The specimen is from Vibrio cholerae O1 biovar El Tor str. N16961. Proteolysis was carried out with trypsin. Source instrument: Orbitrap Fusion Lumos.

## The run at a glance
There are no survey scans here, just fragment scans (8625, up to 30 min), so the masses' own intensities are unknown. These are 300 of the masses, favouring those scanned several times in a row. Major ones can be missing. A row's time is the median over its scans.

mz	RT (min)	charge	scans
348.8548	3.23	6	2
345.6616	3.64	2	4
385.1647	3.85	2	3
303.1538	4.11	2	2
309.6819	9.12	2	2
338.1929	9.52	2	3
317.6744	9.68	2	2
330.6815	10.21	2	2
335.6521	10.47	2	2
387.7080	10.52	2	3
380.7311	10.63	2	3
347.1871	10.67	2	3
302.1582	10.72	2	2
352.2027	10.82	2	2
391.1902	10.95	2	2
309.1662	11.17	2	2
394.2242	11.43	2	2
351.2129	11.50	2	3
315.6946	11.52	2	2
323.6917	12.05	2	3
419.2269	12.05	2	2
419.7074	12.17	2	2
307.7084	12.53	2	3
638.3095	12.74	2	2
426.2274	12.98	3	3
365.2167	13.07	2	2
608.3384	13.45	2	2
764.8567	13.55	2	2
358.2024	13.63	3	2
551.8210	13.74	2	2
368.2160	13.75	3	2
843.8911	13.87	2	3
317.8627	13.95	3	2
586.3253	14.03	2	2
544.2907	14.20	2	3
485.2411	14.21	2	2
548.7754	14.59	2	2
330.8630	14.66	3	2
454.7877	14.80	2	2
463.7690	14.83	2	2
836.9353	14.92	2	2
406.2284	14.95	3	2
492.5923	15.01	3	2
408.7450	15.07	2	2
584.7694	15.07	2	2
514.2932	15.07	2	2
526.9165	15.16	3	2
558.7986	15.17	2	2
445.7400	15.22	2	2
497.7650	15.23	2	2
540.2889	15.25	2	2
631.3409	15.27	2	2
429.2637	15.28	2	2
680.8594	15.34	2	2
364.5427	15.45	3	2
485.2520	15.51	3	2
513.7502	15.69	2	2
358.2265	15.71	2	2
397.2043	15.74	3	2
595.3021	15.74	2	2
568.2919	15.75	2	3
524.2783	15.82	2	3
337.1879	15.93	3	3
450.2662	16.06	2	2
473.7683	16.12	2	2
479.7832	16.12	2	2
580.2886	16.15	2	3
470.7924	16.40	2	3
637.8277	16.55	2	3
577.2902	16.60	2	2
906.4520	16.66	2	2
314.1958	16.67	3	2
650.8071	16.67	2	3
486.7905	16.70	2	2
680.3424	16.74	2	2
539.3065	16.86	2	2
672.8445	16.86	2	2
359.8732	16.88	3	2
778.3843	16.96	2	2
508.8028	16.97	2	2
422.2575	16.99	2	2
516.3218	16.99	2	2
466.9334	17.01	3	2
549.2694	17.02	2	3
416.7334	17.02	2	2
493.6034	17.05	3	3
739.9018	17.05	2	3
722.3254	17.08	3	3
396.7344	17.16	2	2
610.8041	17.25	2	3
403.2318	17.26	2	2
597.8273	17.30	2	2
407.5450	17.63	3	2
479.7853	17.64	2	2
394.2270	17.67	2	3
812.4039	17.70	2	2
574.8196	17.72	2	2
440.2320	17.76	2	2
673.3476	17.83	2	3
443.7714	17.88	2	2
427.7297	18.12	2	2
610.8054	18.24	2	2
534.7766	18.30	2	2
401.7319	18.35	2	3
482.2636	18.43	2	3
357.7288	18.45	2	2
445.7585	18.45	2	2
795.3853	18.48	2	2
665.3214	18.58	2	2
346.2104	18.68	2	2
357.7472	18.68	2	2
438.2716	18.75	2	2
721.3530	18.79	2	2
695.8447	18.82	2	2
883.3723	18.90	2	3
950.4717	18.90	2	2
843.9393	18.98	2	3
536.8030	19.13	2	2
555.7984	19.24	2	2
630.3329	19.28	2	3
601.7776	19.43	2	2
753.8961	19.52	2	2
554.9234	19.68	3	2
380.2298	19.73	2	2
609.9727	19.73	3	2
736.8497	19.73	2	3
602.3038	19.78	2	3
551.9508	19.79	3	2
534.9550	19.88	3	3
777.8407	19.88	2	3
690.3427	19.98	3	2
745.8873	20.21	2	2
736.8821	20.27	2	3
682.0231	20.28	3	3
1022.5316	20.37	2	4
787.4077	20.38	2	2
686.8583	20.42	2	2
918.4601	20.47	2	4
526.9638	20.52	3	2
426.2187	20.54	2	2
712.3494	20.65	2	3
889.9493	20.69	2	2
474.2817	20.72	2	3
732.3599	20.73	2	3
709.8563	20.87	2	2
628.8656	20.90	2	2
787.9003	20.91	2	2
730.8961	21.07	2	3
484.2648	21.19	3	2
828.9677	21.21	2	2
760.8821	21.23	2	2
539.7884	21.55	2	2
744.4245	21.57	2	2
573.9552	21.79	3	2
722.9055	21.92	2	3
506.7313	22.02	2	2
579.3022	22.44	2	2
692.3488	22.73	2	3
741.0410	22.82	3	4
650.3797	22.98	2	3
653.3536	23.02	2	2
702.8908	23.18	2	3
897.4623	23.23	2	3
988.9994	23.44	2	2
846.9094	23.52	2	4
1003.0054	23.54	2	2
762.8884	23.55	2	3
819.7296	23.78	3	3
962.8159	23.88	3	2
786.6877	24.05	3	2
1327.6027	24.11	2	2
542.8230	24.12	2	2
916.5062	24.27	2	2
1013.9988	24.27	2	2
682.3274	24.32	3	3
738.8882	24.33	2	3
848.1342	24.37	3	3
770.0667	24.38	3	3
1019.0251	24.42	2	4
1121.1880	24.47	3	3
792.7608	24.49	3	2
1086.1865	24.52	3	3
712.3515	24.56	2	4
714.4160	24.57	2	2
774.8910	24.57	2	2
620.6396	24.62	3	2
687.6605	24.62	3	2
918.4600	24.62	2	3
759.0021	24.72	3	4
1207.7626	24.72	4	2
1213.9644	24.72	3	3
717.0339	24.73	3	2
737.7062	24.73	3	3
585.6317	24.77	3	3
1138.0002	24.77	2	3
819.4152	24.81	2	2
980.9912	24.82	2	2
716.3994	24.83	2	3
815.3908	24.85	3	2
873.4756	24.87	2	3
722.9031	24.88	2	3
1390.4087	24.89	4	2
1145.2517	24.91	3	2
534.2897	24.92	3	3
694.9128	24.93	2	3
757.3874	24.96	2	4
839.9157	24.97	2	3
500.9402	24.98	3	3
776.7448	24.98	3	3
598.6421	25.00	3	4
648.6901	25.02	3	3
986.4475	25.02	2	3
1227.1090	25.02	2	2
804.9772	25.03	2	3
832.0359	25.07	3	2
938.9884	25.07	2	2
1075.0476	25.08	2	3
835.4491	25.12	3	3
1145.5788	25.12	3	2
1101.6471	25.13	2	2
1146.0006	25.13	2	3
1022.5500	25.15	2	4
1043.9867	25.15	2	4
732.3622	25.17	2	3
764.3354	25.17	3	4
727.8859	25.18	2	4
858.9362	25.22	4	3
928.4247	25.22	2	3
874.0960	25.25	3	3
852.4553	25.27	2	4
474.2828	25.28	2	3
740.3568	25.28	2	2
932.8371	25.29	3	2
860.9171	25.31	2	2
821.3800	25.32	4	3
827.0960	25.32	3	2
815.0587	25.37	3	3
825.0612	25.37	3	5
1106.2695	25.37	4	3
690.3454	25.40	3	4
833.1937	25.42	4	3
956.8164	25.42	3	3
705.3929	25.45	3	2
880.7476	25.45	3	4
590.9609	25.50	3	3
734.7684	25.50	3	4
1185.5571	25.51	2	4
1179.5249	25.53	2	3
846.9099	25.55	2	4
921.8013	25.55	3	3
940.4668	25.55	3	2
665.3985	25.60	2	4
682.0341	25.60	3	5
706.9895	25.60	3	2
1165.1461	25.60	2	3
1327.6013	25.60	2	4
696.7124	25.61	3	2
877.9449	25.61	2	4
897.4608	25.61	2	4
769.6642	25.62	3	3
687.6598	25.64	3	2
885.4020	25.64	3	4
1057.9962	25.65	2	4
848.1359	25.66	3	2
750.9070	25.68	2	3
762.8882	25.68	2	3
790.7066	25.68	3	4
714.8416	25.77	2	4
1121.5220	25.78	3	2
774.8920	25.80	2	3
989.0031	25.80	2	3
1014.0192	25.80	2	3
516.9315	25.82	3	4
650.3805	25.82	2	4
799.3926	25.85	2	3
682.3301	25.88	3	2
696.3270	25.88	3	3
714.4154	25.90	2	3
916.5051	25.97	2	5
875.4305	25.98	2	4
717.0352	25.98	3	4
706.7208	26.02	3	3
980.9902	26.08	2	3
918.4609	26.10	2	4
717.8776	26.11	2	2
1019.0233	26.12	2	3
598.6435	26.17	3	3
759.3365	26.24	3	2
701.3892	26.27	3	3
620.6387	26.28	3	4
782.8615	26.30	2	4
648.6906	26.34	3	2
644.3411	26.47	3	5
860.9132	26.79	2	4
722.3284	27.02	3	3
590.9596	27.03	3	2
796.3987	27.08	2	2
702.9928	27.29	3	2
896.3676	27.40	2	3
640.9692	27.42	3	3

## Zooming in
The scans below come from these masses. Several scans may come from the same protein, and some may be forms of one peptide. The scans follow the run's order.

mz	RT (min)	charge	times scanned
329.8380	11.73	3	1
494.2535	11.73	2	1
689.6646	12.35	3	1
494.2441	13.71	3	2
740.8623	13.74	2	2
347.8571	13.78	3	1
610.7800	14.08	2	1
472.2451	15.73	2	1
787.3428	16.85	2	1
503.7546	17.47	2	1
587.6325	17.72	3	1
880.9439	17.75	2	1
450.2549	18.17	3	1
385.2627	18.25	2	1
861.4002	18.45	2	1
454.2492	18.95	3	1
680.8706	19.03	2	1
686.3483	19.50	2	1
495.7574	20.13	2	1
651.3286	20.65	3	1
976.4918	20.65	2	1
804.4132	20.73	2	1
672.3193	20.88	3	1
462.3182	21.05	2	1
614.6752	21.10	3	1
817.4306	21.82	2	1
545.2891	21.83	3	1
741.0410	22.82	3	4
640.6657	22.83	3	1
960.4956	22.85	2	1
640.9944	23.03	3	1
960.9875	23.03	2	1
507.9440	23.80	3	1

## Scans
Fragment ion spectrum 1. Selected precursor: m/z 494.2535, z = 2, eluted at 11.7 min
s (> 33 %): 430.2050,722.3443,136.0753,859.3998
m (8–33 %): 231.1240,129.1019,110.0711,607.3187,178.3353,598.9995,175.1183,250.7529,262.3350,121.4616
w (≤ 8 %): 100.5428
Annotated peaks: y7^2 = 430.2050, y6 = 722.3443, y7 = 859.3998, imm H = 110.0711, y5 = 607.3187, y1 = 175.1183
ID: KHDDFVAR, 0.99

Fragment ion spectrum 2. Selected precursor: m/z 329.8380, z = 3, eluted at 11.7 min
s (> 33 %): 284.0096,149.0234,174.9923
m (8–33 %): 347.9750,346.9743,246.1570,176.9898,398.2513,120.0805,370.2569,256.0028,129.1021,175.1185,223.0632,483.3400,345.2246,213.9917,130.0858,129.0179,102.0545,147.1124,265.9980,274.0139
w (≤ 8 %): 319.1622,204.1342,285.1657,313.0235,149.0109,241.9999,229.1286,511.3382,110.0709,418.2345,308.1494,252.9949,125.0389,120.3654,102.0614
Annotated peaks: y2 = 246.1570, imm F = 120.0805, y1 = 175.1185, y3 = 345.2246, y2-NH3 = 229.1286, imm H = 110.0709
ID: KHDDFVAR, 0.90

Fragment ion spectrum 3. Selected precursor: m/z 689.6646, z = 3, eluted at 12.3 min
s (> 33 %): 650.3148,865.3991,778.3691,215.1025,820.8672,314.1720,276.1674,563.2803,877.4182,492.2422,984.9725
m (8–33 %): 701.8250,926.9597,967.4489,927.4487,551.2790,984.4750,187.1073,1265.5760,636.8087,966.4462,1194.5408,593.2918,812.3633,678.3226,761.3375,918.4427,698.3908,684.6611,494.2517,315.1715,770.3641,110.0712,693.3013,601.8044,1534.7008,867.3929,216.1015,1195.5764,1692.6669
Annotated peaks: y6 = 650.3148, y8 = 865.3991, y7 = 778.3691, b2 = 215.1025, y15^2 = 820.8672, b3 = 314.1720, y2 = 276.1674, y5 = 563.2803, y16^2 = 877.4182, y4 = 492.2422, y18^2 isotope = 984.9725, y13^2 = 701.8250, y17^2 = 926.9597, b10^2 = 551.2790, y18^2 = 984.4750, a2 = 187.1073, y12 = 1265.5760, b12-NH3^2 = 636.8087, y9 = 966.4462, y11 = 1194.5408, b11-NH3^2 = 593.2918, y15-NH3^2 = 812.3633, y7-NH3 = 761.3375, y17-NH3^2 = 918.4427, b9^2 = 494.2517, imm H = 110.0712, y13-NH3^2 = 693.3013, b11^2 = 601.8044
ID: VDVITHHANNTSQSASETR, 0.99

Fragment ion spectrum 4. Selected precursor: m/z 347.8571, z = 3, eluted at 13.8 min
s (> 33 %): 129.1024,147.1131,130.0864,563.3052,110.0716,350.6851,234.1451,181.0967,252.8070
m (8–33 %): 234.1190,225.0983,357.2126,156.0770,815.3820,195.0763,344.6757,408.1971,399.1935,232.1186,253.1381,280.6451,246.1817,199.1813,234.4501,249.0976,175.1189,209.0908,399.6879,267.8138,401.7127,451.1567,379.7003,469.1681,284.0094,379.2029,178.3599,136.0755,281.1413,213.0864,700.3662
Annotated peaks: y1-H2O = 129.1024, y1 = 147.1131, y1-NH3 = 130.0864, y5 = 563.3052, imm H = 110.0716, y6^2 = 350.6851, y2 = 234.1451, y7 = 815.3820, y7^2 = 408.1971, y7-H2O^2 = 399.1935, a2 = 199.1813, y7-NH3^2 = 399.6879, internal DHSE = 469.1681, y6 = 700.3662
ID: LLDHSELSK, 0.99

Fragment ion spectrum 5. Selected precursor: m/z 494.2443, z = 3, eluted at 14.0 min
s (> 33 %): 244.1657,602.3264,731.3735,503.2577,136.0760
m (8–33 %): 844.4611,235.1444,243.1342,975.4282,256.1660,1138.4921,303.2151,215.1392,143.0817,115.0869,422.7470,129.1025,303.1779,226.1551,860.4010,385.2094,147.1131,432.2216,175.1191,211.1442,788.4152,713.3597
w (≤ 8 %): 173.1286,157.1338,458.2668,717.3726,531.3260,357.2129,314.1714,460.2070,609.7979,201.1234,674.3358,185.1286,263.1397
Annotated peaks: y2 = 244.1657, imm Y = 136.0760, a2 = 235.1444, y1-H2O = 129.1025, y2-H2O = 226.1551, y1 = 147.1131, internal LKD = 357.2129, internal KDTD = 460.2070, y11^2 = 609.7979, b2 = 263.1397
ID: VYDGETLKDTDPK, 0.90
Likely interfering peptide: AALEVAEQR, 2+, precursor 493.77. Ions: b2 = 143.0817, y1 = 175.1191, b3 = 256.1660, y2 = 303.1779, b4 = 385.2094, y3 = 432.2216, y4 = 503.2577, y5 = 602.3264, y6 = 731.3735

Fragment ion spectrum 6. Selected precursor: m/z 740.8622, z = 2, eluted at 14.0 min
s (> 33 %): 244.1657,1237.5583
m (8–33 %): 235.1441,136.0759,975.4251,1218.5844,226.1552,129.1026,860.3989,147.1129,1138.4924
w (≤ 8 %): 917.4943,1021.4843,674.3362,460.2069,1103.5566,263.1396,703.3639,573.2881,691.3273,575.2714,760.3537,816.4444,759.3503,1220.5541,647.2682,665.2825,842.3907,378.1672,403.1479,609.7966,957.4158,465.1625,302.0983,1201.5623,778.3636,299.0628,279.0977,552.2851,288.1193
The same neutral mass as scan 5, at another charge and at about the same time. Recurring here: that scan's b2, y1, y2 and y11^2.
Annotated peaks: y2 = 244.1657, b11 = 1237.5583, a2 = 235.1441, imm Y = 136.0759, y11 = 1218.5844, y2-H2O = 226.1552, y1-H2O = 129.1026, y1 = 147.1129, y8 = 917.4943, b9 = 1021.4843, internal KDTD = 460.2069, y10 = 1103.5566, b2 = 263.1396, y6 = 703.3639, y12^2 = 691.3273, y5 = 575.2714, b7-H2O = 760.3537, y7 = 816.4444, b6-H2O = 647.2682, b6 = 665.2825, b3 = 378.1672, internal DGET = 403.1479, y11^2 = 609.7966, internal YDGE = 465.1625, internal DGE = 302.0983, y11-NH3 = 1201.5623, b7 = 778.3636, internal YD = 279.0977, y10^2 = 552.2851, internal GET = 288.1193
ID: VYDGETLKDTDPK, 0.99

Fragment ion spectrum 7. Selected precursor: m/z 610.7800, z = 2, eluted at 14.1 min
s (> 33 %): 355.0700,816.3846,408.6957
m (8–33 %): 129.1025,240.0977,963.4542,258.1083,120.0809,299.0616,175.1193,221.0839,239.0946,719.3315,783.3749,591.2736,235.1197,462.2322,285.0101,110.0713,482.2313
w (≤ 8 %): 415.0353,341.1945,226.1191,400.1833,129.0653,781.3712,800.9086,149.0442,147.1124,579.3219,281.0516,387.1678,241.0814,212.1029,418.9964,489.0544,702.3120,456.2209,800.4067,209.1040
Annotated peaks: y7 = 816.3846, y7^2 = 408.6957, b2-H2O = 240.0977, y8 = 963.4542, b2 = 258.1083, imm F = 120.0809, y1 = 175.1193, y6 = 719.3315, y5 = 591.2736, y4 = 462.2322, y8^2 = 482.2313, internal PQ = 226.1191, y7-NH3^2 = 400.1833, b3-H2O = 387.1678, b2-NH3 = 241.0814, y6-NH3 = 702.3120
ID: EQFPQETADR, 0.99

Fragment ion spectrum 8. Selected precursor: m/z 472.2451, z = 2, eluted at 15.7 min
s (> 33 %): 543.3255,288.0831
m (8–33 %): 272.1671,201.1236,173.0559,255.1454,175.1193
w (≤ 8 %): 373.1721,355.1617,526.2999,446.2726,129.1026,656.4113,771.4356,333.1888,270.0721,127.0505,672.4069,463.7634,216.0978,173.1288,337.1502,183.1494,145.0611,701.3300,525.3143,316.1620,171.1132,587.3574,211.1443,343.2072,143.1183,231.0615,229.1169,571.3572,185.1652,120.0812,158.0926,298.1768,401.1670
Annotated peaks: y5 = 543.3255, b3 = 288.0831, y5^2 = 272.1671, internal LS = 201.1236, b2 = 173.0559, y1 = 175.1193, a4 = 373.1721, y5-NH3 = 526.2999, y4 = 446.2726, y6 = 656.4113, y7 = 771.4356, y3 = 333.1888, b3-H2O = 270.0721, internal LS-CO = 173.1288, internal IP-CO = 183.1494, a2 = 145.0611, y5-H2O = 525.3143, y3-NH3 = 316.1620, internal IP = 211.1443, internal DD = 231.0615, internal DI = 229.1169, y1-NH3 = 158.0926, internal PLS = 298.1768, b4 = 401.1670
ID: GDDIPLSAR, 0.99

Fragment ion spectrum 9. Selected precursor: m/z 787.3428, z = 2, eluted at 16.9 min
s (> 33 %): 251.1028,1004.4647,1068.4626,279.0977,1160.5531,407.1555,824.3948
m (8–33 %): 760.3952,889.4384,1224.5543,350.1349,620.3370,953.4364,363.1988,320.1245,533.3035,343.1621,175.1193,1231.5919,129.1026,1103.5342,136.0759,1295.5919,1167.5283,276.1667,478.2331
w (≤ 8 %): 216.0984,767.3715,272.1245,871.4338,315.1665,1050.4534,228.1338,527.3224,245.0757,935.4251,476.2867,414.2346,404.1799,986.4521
Annotated peaks: a2 = 251.1028, y10-CH4SO = 1004.4647, y10 = 1068.4626, b2 = 279.0977, y12-CH4SO = 1160.5531, b4 = 407.1555, y8 = 824.3948, y8-CH4SO = 760.3952, y9-CH4SO = 889.4384, y12 = 1224.5543, b3 = 350.1349, y6 = 620.3370, y9 = 953.4364, y3 = 363.1988, y5 = 533.3035, internal AGVD = 343.1621, y1 = 175.1193, y13-CH4SO = 1231.5919, y11-CH4SO = 1103.5342, imm Y = 136.0759, y13 = 1295.5919, y11 = 1167.5283, y2 = 276.1667, y7 = 767.3715, internal GVD = 272.1245, y10-H2O = 1050.4534, internal AGV = 228.1338, internal DE = 245.0757, y9-H2O = 935.4251, y4 = 476.2867
ID: DYAGVDEGM[+15.9949]SGLSTR, 0.99

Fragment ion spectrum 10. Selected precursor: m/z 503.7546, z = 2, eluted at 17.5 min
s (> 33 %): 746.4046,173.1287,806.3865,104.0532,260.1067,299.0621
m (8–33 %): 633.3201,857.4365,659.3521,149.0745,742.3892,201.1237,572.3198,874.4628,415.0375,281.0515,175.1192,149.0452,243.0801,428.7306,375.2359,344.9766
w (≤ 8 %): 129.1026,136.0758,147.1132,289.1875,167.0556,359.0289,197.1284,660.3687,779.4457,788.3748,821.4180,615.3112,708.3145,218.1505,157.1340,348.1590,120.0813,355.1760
Annotated peaks: a2 = 173.1287, y7 = 806.3865, imm M = 104.0532, y6 = 659.3521, y7-CH4SO = 742.3892, b2 = 201.1237, y5 = 572.3198, y1-H2O = 129.1026, y1 = 147.1132, y3 = 289.1875, y7-H2O = 788.3748, y2 = 218.1505, b3 = 348.1590, internal PWA = 355.1760
ID: SIM[+15.9949]SPWAAK, 0.99

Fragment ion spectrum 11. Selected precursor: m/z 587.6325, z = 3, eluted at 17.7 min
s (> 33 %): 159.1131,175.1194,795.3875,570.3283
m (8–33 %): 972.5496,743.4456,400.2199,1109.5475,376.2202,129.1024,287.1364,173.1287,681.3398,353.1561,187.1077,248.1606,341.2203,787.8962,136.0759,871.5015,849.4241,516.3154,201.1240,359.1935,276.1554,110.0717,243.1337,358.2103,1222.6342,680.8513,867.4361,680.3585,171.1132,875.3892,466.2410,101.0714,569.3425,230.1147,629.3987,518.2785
Annotated peaks: a2 = 159.1131, y6 = 795.3875, y9 = 1109.5475, y1-H2O = 129.1024, y5 = 681.3398, internal SQH = 353.1561, b2 = 187.1077, y13^2 = 787.8962, imm Y = 136.0759, b8-H2O = 849.4241, y2 = 276.1554, imm H = 110.0717, y10 = 1222.6342, b8 = 867.4361, y11^2 = 680.3585, internal SQHI = 466.2410, imm Q = 101.0714, y4 = 518.2785
ID: SVSQHINTVNYLEEK, 0.99
Likely interfering peptide: VTTQNLEIVR, 2+, precursor 586.84. Ions: y1 = 175.1194, b2 = 201.1240, y4 = 516.3154, y5 = 629.3987, y6 = 743.4456, y7 = 871.5015, y8 = 972.5496

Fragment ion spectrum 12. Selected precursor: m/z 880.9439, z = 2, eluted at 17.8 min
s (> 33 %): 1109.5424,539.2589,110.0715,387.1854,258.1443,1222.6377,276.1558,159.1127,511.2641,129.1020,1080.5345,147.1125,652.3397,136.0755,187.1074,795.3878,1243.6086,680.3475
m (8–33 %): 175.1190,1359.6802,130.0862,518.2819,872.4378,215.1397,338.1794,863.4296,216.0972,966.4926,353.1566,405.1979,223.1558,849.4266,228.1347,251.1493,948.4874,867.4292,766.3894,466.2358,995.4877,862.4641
The same neutral mass as scan 11, at another charge and at about the same time. The peaks in common include that scan's b2, b8, y2, y4, y6, y9, y10 and y11^2.
Annotated peaks: y9 = 1109.5424, b5 = 539.2589, imm H = 110.0715, y3-H2O = 387.1854, y2-H2O = 258.1443, y10 = 1222.6377, y2 = 276.1558, a2 = 159.1127, a5 = 511.2641, y1-H2O = 129.1020, b10 = 1080.5345, y1 = 147.1125, b6 = 652.3397, imm Y = 136.0755, b2 = 187.1074, y6 = 795.3878, b11 = 1243.6086, y11^2 = 680.3475, y11 = 1359.6802, y1-NH3 = 130.0862, y4 = 518.2819, precursor-NH3^2 = 872.4378, internal SQ = 216.0972, b9 = 966.4926, internal SQH = 353.1566, y3 = 405.1979, internal HI-CO = 223.1558, b8-H2O = 849.4266, internal IN = 228.1347, internal HI = 251.1493, b9-H2O = 948.4874, b8 = 867.4292, b7 = 766.3894, y8 = 995.4877
ID: SVSQHINTVNYLEEK, 0.99

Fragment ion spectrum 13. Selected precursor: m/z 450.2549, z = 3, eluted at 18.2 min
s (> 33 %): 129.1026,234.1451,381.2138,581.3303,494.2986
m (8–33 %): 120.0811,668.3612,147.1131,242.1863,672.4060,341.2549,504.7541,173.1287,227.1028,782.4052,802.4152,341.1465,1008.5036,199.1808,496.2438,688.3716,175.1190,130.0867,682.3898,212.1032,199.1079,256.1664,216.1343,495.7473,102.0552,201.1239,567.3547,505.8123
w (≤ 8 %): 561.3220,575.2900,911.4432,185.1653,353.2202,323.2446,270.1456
Annotated peaks: y1-H2O = 129.1026, y2 = 234.1451, y3 = 381.2138, y5 = 581.3303, y4 = 494.2986, imm F = 120.0811, y6 = 668.3612, y1 = 147.1131, b2 = 242.1863, b3 = 341.2549, y9^2 = 504.7541, internal SL-CO = 173.1287, internal PE = 227.1028, y7 = 782.4052, internal PEN = 341.1465, y9 = 1008.5036, y9-NH3^2 = 496.2438, y1-NH3 = 130.0867, internal PE-CO = 199.1079, y2-H2O = 216.1343, y9-H2O^2 = 495.7473, imm E = 102.0552, internal SL = 201.1239, b5 = 567.3547, y8 = 911.4432, b3-H2O = 323.2446
ID: LKVPENSSLFSK, 0.99

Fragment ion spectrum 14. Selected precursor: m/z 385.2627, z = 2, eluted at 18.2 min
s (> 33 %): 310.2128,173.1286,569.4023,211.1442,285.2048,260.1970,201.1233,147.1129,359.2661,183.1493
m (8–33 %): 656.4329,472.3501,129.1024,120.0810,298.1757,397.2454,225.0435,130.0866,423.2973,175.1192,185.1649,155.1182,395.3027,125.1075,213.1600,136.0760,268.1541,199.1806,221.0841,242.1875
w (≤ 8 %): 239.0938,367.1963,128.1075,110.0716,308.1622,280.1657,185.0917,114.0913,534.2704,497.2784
Annotated peaks: internal PLV = 310.2128, a2 = 173.1286, y5 = 569.4023, internal PL = 211.1442, y5^2 = 285.2048, y2 = 260.1970, b2 = 201.1233, y1 = 147.1129, y3 = 359.2661, internal PL-CO = 183.1493, y6 = 656.4329, y4 = 472.3501, y1-H2O = 129.1024, b3 = 298.1757, internal SPLV = 397.2454, y1-NH3 = 130.0866, internal PLVI = 423.2973, internal LV-CO = 185.1649, internal LV = 213.1600, y2-H2O = 242.1875, b3-H2O = 280.1657, internal SP = 185.0917
ID: LSPLVIK, 0.90

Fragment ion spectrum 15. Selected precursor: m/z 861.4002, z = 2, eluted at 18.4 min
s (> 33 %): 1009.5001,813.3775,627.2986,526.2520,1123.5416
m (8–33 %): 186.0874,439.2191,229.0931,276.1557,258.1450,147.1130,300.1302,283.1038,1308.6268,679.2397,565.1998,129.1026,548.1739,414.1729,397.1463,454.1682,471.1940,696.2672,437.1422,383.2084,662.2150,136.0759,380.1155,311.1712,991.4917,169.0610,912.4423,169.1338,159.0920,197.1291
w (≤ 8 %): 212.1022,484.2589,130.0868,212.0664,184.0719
Annotated peaks: y8 = 1009.5001, y6 = 813.3775, y5 = 627.2986, y4 = 526.2520, y9 = 1123.5416, b2 = 186.0874, y3 = 439.2191, internal NN = 229.0931, y2 = 276.1557, y2-H2O = 258.1450, y1 = 147.1130, b3 = 300.1302, b3-NH3 = 283.1038, y11 = 1308.6268, y1-H2O = 129.1026, b4 = 414.1729, b4-NH3 = 397.1463, b5-NH3 = 454.1682, b5 = 471.1940, b7-NH3 = 696.2672, internal PVW = 383.2084, imm Y = 136.0759, internal NPV = 311.1712, y8-H2O = 991.4917, b2-NH3 = 169.0610, y7 = 912.4423, internal PV-CO = 169.1338, imm W = 159.0920, internal PV = 197.1291, internal NP = 212.1022, internal PVWT = 484.2589, y1-NH3 = 130.0868
ID: ANNNGQNPVWTSYEK, 0.99

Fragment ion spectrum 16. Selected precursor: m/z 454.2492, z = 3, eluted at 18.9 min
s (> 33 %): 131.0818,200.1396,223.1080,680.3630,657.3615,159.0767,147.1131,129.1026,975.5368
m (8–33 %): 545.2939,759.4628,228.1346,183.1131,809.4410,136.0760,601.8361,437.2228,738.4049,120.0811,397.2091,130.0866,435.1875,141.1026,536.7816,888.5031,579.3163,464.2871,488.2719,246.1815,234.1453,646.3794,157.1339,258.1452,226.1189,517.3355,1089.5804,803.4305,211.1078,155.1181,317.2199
Annotated peaks: a2 = 131.0818, b2 = 159.0767, y1 = 147.1131, y1-H2O = 129.1026, y8 = 975.5368, y9^2 = 545.2939, y6 = 759.4628, y10^2 = 601.8361, y1-NH3 = 130.0866, y9-NH3^2 = 536.7816, y7 = 888.5031, y8^2 = 488.2719, y5 = 646.3794, y2-H2O = 258.1452, y4 = 517.3355, y9 = 1089.5804
ID: SALNSELEKIEK, 0.99

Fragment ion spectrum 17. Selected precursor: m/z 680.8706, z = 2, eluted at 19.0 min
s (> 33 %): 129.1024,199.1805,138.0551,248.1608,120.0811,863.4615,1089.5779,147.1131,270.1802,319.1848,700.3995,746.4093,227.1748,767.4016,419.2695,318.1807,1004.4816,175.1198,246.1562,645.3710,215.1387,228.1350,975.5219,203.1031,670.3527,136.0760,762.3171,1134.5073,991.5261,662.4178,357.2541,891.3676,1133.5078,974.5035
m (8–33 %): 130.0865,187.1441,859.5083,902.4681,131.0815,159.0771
The same neutral mass as scan 16, in a different charge state and at about the same time. Recurring here: that scan's b2, y1, y8 and y9.
Annotated peaks: y1-H2O = 129.1024, y9 = 1089.5779, y1 = 147.1131, y8 = 975.5219, y1-NH3 = 130.0865, a2 = 131.0815, b2 = 159.0771
ID: SALNSELEKIEK, 0.90

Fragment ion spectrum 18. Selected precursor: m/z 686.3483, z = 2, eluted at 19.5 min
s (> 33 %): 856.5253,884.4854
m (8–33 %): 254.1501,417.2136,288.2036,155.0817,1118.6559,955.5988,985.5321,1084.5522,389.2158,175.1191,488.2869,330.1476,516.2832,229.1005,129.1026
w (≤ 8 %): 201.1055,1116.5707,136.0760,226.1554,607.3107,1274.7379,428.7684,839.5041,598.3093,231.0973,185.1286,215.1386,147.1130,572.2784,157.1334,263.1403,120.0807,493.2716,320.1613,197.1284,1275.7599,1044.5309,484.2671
Annotated peaks: y7 = 884.4854, y2 = 288.2036, y8 = 985.5321, y1 = 175.1191, internal PMT = 330.1476, y9 = 1116.5707, y10^2 = 607.3107, y10-H2O^2 = 598.3093, y8^2 = 493.2716, y8-H2O^2 = 484.2671
ID: ASPMTPEQIEIR, 0.99

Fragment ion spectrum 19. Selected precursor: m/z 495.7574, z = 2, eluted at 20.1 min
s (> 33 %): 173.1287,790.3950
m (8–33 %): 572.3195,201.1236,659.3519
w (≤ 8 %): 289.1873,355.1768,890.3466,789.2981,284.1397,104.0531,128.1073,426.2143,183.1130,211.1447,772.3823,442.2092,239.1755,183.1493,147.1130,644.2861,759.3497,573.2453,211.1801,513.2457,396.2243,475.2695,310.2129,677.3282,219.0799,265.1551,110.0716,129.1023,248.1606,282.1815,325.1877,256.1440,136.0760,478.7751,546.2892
Against scan 10, the neutral mass is about 15.99 Da lighter. Recurring here: that scan's b2, y1, y3, y5 and y6. Moved by the same mass: scan 10's y7 to 790.3950.
Annotated peaks: a2 = 173.1287, y7 = 790.3950, y5 = 572.3195, b2 = 201.1236, y6 = 659.3519, y3 = 289.1873, internal PWA = 355.1768, internal PW = 284.1397, imm M = 104.0531, internal PWAA = 426.2143, b2-H2O = 183.1130, y7-H2O = 772.3823, internal SPWA = 442.2092, y1 = 147.1130, y4 = 475.2695, internal MS = 219.0799, y1-H2O = 129.1023, internal PW-CO = 256.1440
ID: SIMSPWAAK, 0.99

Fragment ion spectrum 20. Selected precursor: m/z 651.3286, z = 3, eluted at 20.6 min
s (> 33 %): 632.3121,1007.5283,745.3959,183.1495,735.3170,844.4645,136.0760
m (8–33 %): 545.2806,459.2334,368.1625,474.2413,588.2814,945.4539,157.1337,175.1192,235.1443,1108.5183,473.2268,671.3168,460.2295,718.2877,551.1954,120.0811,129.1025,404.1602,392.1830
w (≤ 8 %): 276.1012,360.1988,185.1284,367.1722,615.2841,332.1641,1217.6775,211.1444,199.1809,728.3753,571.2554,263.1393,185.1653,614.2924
Annotated peaks: y6 = 632.3121, y9 = 1007.5283, y7 = 745.3959, internal PI-CO = 183.1495, b6 = 735.3170, y8 = 844.4645, imm Y = 136.0760, y5 = 545.2806, y4 = 474.2413, b5 = 588.2814, b8 = 945.4539, a2 = 157.1337, y1 = 175.1192, internal YV-CO = 235.1443, b9 = 1108.5183, b6-CH4SO = 671.3168, b6-NH3 = 718.2877, internal M[+15.9949]QQM[+15.9949] = 551.1954, internal M[+15.9949]QQ = 404.1602, internal M[+15.9949]Q = 276.1012, y3 = 360.1988, b2 = 185.1284, y6-NH3 = 615.2841, b3 = 332.1641, internal PI = 211.1444, y7-NH3 = 728.3753, b5-NH3 = 571.2554, internal YV = 263.1393
ID: ALM[+15.9949]QQM[+15.9949]PIYVLSANGQR, 0.99

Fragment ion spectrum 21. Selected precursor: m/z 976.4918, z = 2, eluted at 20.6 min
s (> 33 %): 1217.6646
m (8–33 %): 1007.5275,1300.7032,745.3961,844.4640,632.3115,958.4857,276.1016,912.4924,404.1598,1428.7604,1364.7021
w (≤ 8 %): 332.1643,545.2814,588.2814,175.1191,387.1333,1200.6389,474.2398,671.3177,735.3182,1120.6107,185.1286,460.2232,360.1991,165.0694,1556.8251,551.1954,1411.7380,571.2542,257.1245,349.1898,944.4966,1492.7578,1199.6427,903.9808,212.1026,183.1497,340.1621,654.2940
The same neutral mass as scan 20, in a different charge state and at about the same time. Shared peaks include scan 20's y1, y3, y4, y5, y6, y7, y8 and y9.
Annotated peaks: y11 = 1217.6646, y9 = 1007.5275, y12-CH4SO = 1300.7032, y7 = 745.3961, y8 = 844.4640, y6 = 632.3115, internal M[+15.9949]Q = 276.1016, internal M[+15.9949]QQ = 404.1598, y13-CH4SO = 1428.7604, y12 = 1364.7021, b3 = 332.1643, y5 = 545.2814, b5 = 588.2814, y1 = 175.1191, y11-NH3 = 1200.6389, y4 = 474.2398, b6-CH4SO = 671.3177, b6 = 735.3182, y10 = 1120.6107, b2 = 185.1286, b4 = 460.2232, y3 = 360.1991, y14-CH4SO = 1556.8251, internal M[+15.9949]QQM[+15.9949] = 551.1954, b5-NH3 = 571.2542, internal QQ = 257.1245, precursor-CH4SO^2 = 944.4966, y13 = 1492.7578
ID: ALM[+15.9949]QQM[+15.9949]PIYVLSANGQR, 0.99

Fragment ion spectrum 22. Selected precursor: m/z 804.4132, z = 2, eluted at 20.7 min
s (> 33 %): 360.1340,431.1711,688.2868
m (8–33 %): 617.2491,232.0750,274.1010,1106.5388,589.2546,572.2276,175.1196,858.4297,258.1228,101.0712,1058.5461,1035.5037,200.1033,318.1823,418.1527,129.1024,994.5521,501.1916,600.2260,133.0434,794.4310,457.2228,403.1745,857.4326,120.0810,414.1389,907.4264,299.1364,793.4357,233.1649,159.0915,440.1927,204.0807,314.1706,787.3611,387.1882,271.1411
Annotated peaks: y9 = 1106.5388, y1 = 175.1196, imm Q = 101.0712, y8 = 1035.5037, b3 = 318.1823, imm F = 120.0810, a2 = 233.1649
ID: LFGAIAQYQNQAQR, 0.90

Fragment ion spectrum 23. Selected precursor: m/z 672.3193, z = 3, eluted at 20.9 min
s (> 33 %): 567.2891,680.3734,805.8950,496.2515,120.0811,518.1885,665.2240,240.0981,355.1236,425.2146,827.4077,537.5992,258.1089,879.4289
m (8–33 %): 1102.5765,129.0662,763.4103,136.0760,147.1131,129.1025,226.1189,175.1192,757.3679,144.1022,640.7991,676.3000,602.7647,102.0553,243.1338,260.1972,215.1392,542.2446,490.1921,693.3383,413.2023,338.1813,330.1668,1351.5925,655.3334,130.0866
Relative to scan 7, this peptide measures about 794.39 Da heavier. Recurring here: that scan's b2. Shifted by that mass, divided by the ion's charge: scan 7's y7^2 to 805.8950 (y13^2 here), y8^2 to 879.4289 (y14^2 here).
Annotated peaks: y13^2 = 805.8950, imm F = 120.0811, b2-H2O = 240.0981, y13^3 = 537.5992, b2 = 258.1089, y14^2 = 879.4289, imm Y = 136.0760, y1 = 147.1131, y1-H2O = 129.1025, y12^2 = 757.3679, a1 = 102.0553, y2 = 260.1972, y11^2 = 693.3383, y1-NH3 = 130.0866
ID: EQFPQETADRYNEFLK, 0.90

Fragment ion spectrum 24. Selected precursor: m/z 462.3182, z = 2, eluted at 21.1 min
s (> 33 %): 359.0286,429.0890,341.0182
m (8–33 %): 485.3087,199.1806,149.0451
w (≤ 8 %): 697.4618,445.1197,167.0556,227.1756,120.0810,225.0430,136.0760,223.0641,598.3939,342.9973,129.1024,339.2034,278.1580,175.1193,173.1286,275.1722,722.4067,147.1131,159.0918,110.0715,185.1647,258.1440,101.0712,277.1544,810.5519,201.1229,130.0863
Annotated peaks: y4 = 485.3087, a2 = 199.1806, y6 = 697.4618, b2 = 227.1756, y5 = 598.3939, y1-H2O = 129.1024, y2 = 275.1722, y1 = 147.1131, y2-NH3 = 258.1440, imm Q = 101.0712, y7 = 810.5519, y1-NH3 = 130.0863
ID: IIVLPLQK, 0.90

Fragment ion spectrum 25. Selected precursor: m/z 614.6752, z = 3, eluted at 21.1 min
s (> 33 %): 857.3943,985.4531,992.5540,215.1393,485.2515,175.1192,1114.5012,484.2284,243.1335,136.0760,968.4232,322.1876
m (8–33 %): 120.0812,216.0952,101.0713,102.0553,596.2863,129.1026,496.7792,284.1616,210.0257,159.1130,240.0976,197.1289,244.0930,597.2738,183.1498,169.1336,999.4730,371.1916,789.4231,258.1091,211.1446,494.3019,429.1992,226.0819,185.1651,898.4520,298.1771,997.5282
Annotated peaks: y9 = 992.5540, a2 = 216.0952, imm Q = 101.0713, imm E = 102.0553, y1-H2O = 129.1026, y9^2 = 496.7792, y3^2 = 159.1130, b2 = 244.0930, b2-H2O = 226.0819
ID: NEPVSPILPAQEIHIGK, 0.60

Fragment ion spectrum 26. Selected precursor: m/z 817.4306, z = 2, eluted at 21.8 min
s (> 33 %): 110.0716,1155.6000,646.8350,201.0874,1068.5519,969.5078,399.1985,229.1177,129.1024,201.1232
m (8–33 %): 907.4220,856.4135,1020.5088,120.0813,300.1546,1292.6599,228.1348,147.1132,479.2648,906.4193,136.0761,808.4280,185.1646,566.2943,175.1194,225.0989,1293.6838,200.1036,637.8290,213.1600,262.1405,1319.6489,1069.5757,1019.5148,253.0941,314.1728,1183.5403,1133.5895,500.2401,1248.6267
Annotated peaks: imm H = 110.0716, y10 = 1155.6000, y11^2 = 646.8350, y8 = 969.5078, y3 = 399.1985, b2 = 229.1177, y1-H2O = 129.1024, a2 = 201.1232, y7 = 856.4135, y11 = 1292.6599, y1 = 147.1132, b4 = 479.2648, precursor-H2O^2 = 808.4280, internal VL-CO = 185.1646, b5 = 566.2943, internal HS = 225.0989, y11-H2O^2 = 637.8290, internal VL = 213.1600, y2 = 262.1405, internal HD = 253.0941
ID: DLIHSVLSEQLHDK, 0.99

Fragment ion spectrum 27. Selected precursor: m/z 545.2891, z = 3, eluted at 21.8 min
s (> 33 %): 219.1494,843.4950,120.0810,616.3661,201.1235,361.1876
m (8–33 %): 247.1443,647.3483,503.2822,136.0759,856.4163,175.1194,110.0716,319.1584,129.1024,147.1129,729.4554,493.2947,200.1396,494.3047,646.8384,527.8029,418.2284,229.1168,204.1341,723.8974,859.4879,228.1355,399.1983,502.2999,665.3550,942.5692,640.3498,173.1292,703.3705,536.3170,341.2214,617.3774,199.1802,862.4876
Same neutral mass as scan 26, in a different charge state and at about the same time. The peaks in common include that scan's b2, y1, y3, y7 and y11^2.
Annotated peaks: a2 = 201.1235, b6-H2O = 647.3483, y7 = 856.4163, imm H = 110.0716, y1-H2O = 129.1024, y1 = 147.1129, y11^2 = 646.8384, b2 = 229.1168, y3 = 399.1983, b6 = 665.3550, y5 = 640.3498, y12^2 = 703.3705
ID: DLIHSVLSEQLHDK, 0.99

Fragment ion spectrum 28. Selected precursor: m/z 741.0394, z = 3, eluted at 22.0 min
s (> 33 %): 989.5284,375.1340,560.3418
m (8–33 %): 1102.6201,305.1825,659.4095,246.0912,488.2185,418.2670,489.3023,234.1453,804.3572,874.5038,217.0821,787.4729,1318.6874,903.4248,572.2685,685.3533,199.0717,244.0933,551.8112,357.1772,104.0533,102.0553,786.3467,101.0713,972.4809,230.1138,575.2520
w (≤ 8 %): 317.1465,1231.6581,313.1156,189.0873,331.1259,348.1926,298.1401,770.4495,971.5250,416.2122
Annotated peaks: -
ID: unidentified

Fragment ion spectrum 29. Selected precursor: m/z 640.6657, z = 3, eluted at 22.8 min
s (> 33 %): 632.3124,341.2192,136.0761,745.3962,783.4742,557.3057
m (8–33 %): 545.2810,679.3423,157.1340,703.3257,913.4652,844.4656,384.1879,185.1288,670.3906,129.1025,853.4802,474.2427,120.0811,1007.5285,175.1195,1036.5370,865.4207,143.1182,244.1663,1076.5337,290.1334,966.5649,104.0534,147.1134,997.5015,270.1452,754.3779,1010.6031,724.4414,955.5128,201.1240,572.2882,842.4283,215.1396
Relative to scan 20, this peptide measures about 31.99 Da lighter. Recurring here: that scan's b2, y1, y4, y5, y6, y7, y8 and y9. Shifted by that mass: that scan's b6 to 703.3257, b8 to 913.4652, b9 to 1076.5337.
Annotated peaks: y6 = 632.3124, imm Y = 136.0761, y7 = 745.3962, y5 = 545.2810, a2 = 157.1340, b6 = 703.3257, b8 = 913.4652, y8 = 844.4656, b2 = 185.1288, y4 = 474.2427, y9 = 1007.5285, y1 = 175.1195, b9 = 1076.5337, imm M = 104.0534, internal LS = 201.1240, b5 = 572.2882
ID: ALMQQMPIYVLSANGQR, 0.99
Likely interfering peptide: ALLDVTDNIIEGQVVPPK, 3+, precursor 641.03. Ions: y1 = 147.1134, y2 = 244.1663, y3 = 341.2192, y7 = 724.4414, b8 = 842.4283, y8 = 853.4802, b9 = 955.5128, y9 = 966.5649

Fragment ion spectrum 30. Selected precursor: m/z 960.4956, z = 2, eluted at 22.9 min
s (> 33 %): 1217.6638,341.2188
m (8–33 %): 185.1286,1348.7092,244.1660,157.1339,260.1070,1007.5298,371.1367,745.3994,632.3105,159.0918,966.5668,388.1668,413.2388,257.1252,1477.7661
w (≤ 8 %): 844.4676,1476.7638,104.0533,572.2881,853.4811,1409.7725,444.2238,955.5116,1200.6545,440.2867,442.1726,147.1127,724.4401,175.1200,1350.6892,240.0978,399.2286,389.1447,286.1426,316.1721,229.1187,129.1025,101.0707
The same neutral mass as scan 29, in a different charge state and at about the same time. The peaks in common include scan 29's b2, b5, y1, y6, y7, y8 and y9.
Annotated peaks: y11 = 1217.6638, b2 = 185.1286, y12 = 1348.7092, a2 = 157.1339, internal MQ = 260.1070, y9 = 1007.5298, y7 = 745.3994, y6 = 632.3105, internal MQQ = 388.1668, internal QQ = 257.1252, y13 isotope = 1477.7661, y8 = 844.4676, y13 = 1476.7638, imm M = 104.0533, b5 = 572.2881, b4 = 444.2238, y11-NH3 = 1200.6545, y1 = 175.1200, b3 = 316.1721, imm Q = 101.0707
ID: ALMQQMPIYVLSANGQR, 0.99
Likely interfering peptide: ALLDVTDNIIEGQVVPPK, 2+, precursor 961.04. Ions: y1 = 147.1127, y2 = 244.1660, y3 = 341.2188, b4 = 413.2388, y4 = 440.2867, y7 = 724.4401, y8 = 853.4811, b9 = 955.5116, y9 = 966.5668, y13 = 1409.7725

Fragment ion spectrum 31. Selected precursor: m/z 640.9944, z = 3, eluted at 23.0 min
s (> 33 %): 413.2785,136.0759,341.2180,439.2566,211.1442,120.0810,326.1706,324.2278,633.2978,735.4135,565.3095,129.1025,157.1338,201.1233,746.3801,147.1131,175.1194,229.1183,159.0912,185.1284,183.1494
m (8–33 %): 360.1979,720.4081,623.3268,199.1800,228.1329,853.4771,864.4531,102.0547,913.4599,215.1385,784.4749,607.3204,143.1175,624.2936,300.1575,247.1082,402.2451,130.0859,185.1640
Compared with scan 30, this peptide measures about 0.98 Da heavier. Shared peaks include scan 30's b2 and y1. Shifted by that mass: scan 30's y6 to 633.2978, y7 to 746.3801.
Annotated peaks: imm Y = 136.0759, y6 = 633.2978, a2 = 157.1338, y7 = 746.3801, y1 = 175.1194, b2 = 185.1284, y3 = 360.1979, b8 = 913.4599
ID: ALMQQMPIYVLSAN[+0.9840]GQR, 0.80

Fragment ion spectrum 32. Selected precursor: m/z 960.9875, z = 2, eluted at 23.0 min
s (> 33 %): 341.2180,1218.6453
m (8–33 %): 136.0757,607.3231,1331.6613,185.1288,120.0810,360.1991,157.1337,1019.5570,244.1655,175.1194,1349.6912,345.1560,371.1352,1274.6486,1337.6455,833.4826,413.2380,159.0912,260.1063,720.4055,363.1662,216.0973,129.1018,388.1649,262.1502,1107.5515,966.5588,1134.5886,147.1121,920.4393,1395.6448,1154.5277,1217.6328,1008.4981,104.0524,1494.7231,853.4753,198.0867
Compared with scan 30, the neutral mass is about 0.98 Da heavier. Recurring here: scan 30's b2 and y1. Moved by the same mass: that scan's y11 to 1218.6453, y12 to 1349.6912.
Annotated peaks: y11 = 1218.6453, imm Y = 136.0757, b2 = 185.1288, y3 = 360.1991, a2 = 157.1337, y1 = 175.1194, y12 = 1349.6912, internal MQQ = 388.1649, imm M = 104.0524
ID: ALMQQMPIYVLSAN[+0.9840]GQR, 0.85

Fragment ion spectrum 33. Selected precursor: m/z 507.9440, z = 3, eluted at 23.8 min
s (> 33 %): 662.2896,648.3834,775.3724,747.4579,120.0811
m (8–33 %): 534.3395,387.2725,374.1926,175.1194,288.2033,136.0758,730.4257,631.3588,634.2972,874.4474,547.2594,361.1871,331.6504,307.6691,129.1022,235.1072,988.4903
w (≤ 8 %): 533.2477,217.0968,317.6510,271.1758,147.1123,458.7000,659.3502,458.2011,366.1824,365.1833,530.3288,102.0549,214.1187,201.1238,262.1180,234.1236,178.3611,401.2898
Annotated peaks: b5 = 662.2896, y5 = 648.3834, b6 = 775.3724, y6 = 747.4579, imm F = 120.0811, y4 = 534.3395, y3 = 387.2725, y1 = 175.1194, y2 = 288.2033, y6-NH3 = 730.4257, y5-NH3 = 631.3588, a5 = 634.2972, b7 = 874.4474, internal FRNE = 547.2594, internal VNF = 361.1871, b5^2 = 331.6504, a2 = 235.1072, b8 = 988.4903, b4 = 533.2477, y2-NH3 = 271.1758, imm E = 102.0549, internal VN = 214.1187, internal NF = 262.1180, internal NF-CO = 234.1236
ID: DFRNEIVNFVLR, 0.99

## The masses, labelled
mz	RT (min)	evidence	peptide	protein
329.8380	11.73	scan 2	KHDDFVAR	Serine/threonine kinase YeaG (Q9KQX5)
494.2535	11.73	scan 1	KHDDFVAR	Serine/threonine kinase YeaG (Q9KQX5)
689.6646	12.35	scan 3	VDVITHHANNTSQSASETR	Methyl-accepting chemotaxis protein (Q9KSF8)
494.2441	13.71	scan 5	VYDGETLKDTDPK	Serine/threonine kinase YeaG (Q9KQX5)
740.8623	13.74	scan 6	VYDGETLKDTDPK	Serine/threonine kinase YeaG (Q9KQX5)
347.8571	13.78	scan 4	LLDHSELSK	Serine/threonine kinase YeaG (Q9KQX5)
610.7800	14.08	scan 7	EQFPQETADR	Serine/threonine kinase YeaG (Q9KQX5)
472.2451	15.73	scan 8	GDDIPLSAR	VC_1348
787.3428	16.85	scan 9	DYAGVDEGM[+15.9949]SGLSTR	Serine/threonine kinase YeaG (Q9KQX5)
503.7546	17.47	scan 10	SIM[+15.9949]SPWAAK	Serine/threonine kinase YeaG (Q9KQX5)
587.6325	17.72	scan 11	SVSQHINTVNYLEEK	epsI
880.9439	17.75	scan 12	SVSQHINTVNYLEEK	epsI
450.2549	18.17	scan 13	LKVPENSSLFSK	Serine/threonine kinase YeaG (Q9KQX5)
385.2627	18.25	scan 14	LSPLVIK	argB
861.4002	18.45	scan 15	ANNNGQNPVWTSYEK	Serine/threonine kinase YeaG (Q9KQX5)
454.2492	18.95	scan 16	SALNSELEKIEK	Serine/threonine kinase YeaG (Q9KQX5)
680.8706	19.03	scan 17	SALNSELEKIEK	Serine/threonine kinase YeaG (Q9KQX5)
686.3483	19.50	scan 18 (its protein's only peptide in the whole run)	ASPMTPEQIEIR	Transposase OrfAB, subunit A (Q9KS05) (rests on one peptide)
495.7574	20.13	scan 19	SIMSPWAAK	Serine/threonine kinase YeaG (Q9KQX5)
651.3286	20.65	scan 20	ALM[+15.9949]QQM[+15.9949]PIYVLSANGQR	Serine/threonine kinase YeaG (Q9KQX5)
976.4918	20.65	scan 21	ALM[+15.9949]QQM[+15.9949]PIYVLSANGQR	Serine/threonine kinase YeaG (Q9KQX5)
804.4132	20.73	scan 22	LFGAIAQYQNQAQR	argB
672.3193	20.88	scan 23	EQFPQETADRYNEFLK	Serine/threonine kinase YeaG (Q9KQX5)
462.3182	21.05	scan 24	IIVLPLQK	Methyl-accepting chemotaxis protein (Q9KSF8)
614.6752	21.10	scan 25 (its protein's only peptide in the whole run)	NEPVSPILPAQEIHIGK (uncertain)	Cytochrome c551 peroxidase (Q9KVQ2), if the peptide is right (rests on one peptide)
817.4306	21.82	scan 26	DLIHSVLSEQLHDK	Methyl-accepting chemotaxis protein (Q9KSF8)
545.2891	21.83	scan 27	DLIHSVLSEQLHDK	Methyl-accepting chemotaxis protein (Q9KSF8)
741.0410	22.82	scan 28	not assigned	-
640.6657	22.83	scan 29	ALMQQMPIYVLSANGQR	Serine/threonine kinase YeaG (Q9KQX5)
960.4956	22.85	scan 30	ALMQQMPIYVLSANGQR	Serine/threonine kinase YeaG (Q9KQX5)
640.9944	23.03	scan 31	ALMQQMPIYVLSAN[+0.9840]GQR (uncertain)	Serine/threonine kinase YeaG (Q9KQX5), if the peptide is right
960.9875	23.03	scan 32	ALMQQMPIYVLSAN[+0.9840]GQR	Serine/threonine kinase YeaG (Q9KQX5)
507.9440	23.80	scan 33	DFRNEIVNFVLR	Serine/threonine kinase YeaG (Q9KQX5)

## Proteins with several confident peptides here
- Scans 1, 2, 4, 5, 6, 7, 9, 10, 13, 15, 16, 17, 19, 20, 21, 23, 29, 30, 32 and 33: 12 peptides of Serine/threonine kinase YeaG (VC_1872, Q9KQX5). These scans cover residues 125-141, 174-182, 345-353, 373-384, 387-399, 408-422, 457-472, 531-542, 551-562, 565-579 and 612-619 of its 644 residues. Scan 31 may belong here too.
- Scans 3, 24, 26 and 27: 3 peptides of Methyl-accepting chemotaxis protein (VC_1298, Q9KSF8). These scans cover residues 34-47, 204-211 and 493-511 of its 543 residues.
- Scans 14 and 22: 2 peptides of Acetylglutamate kinase (argB, Q9KNT7). These scans cover residues 6-12 and 27-40 of its 262 residues.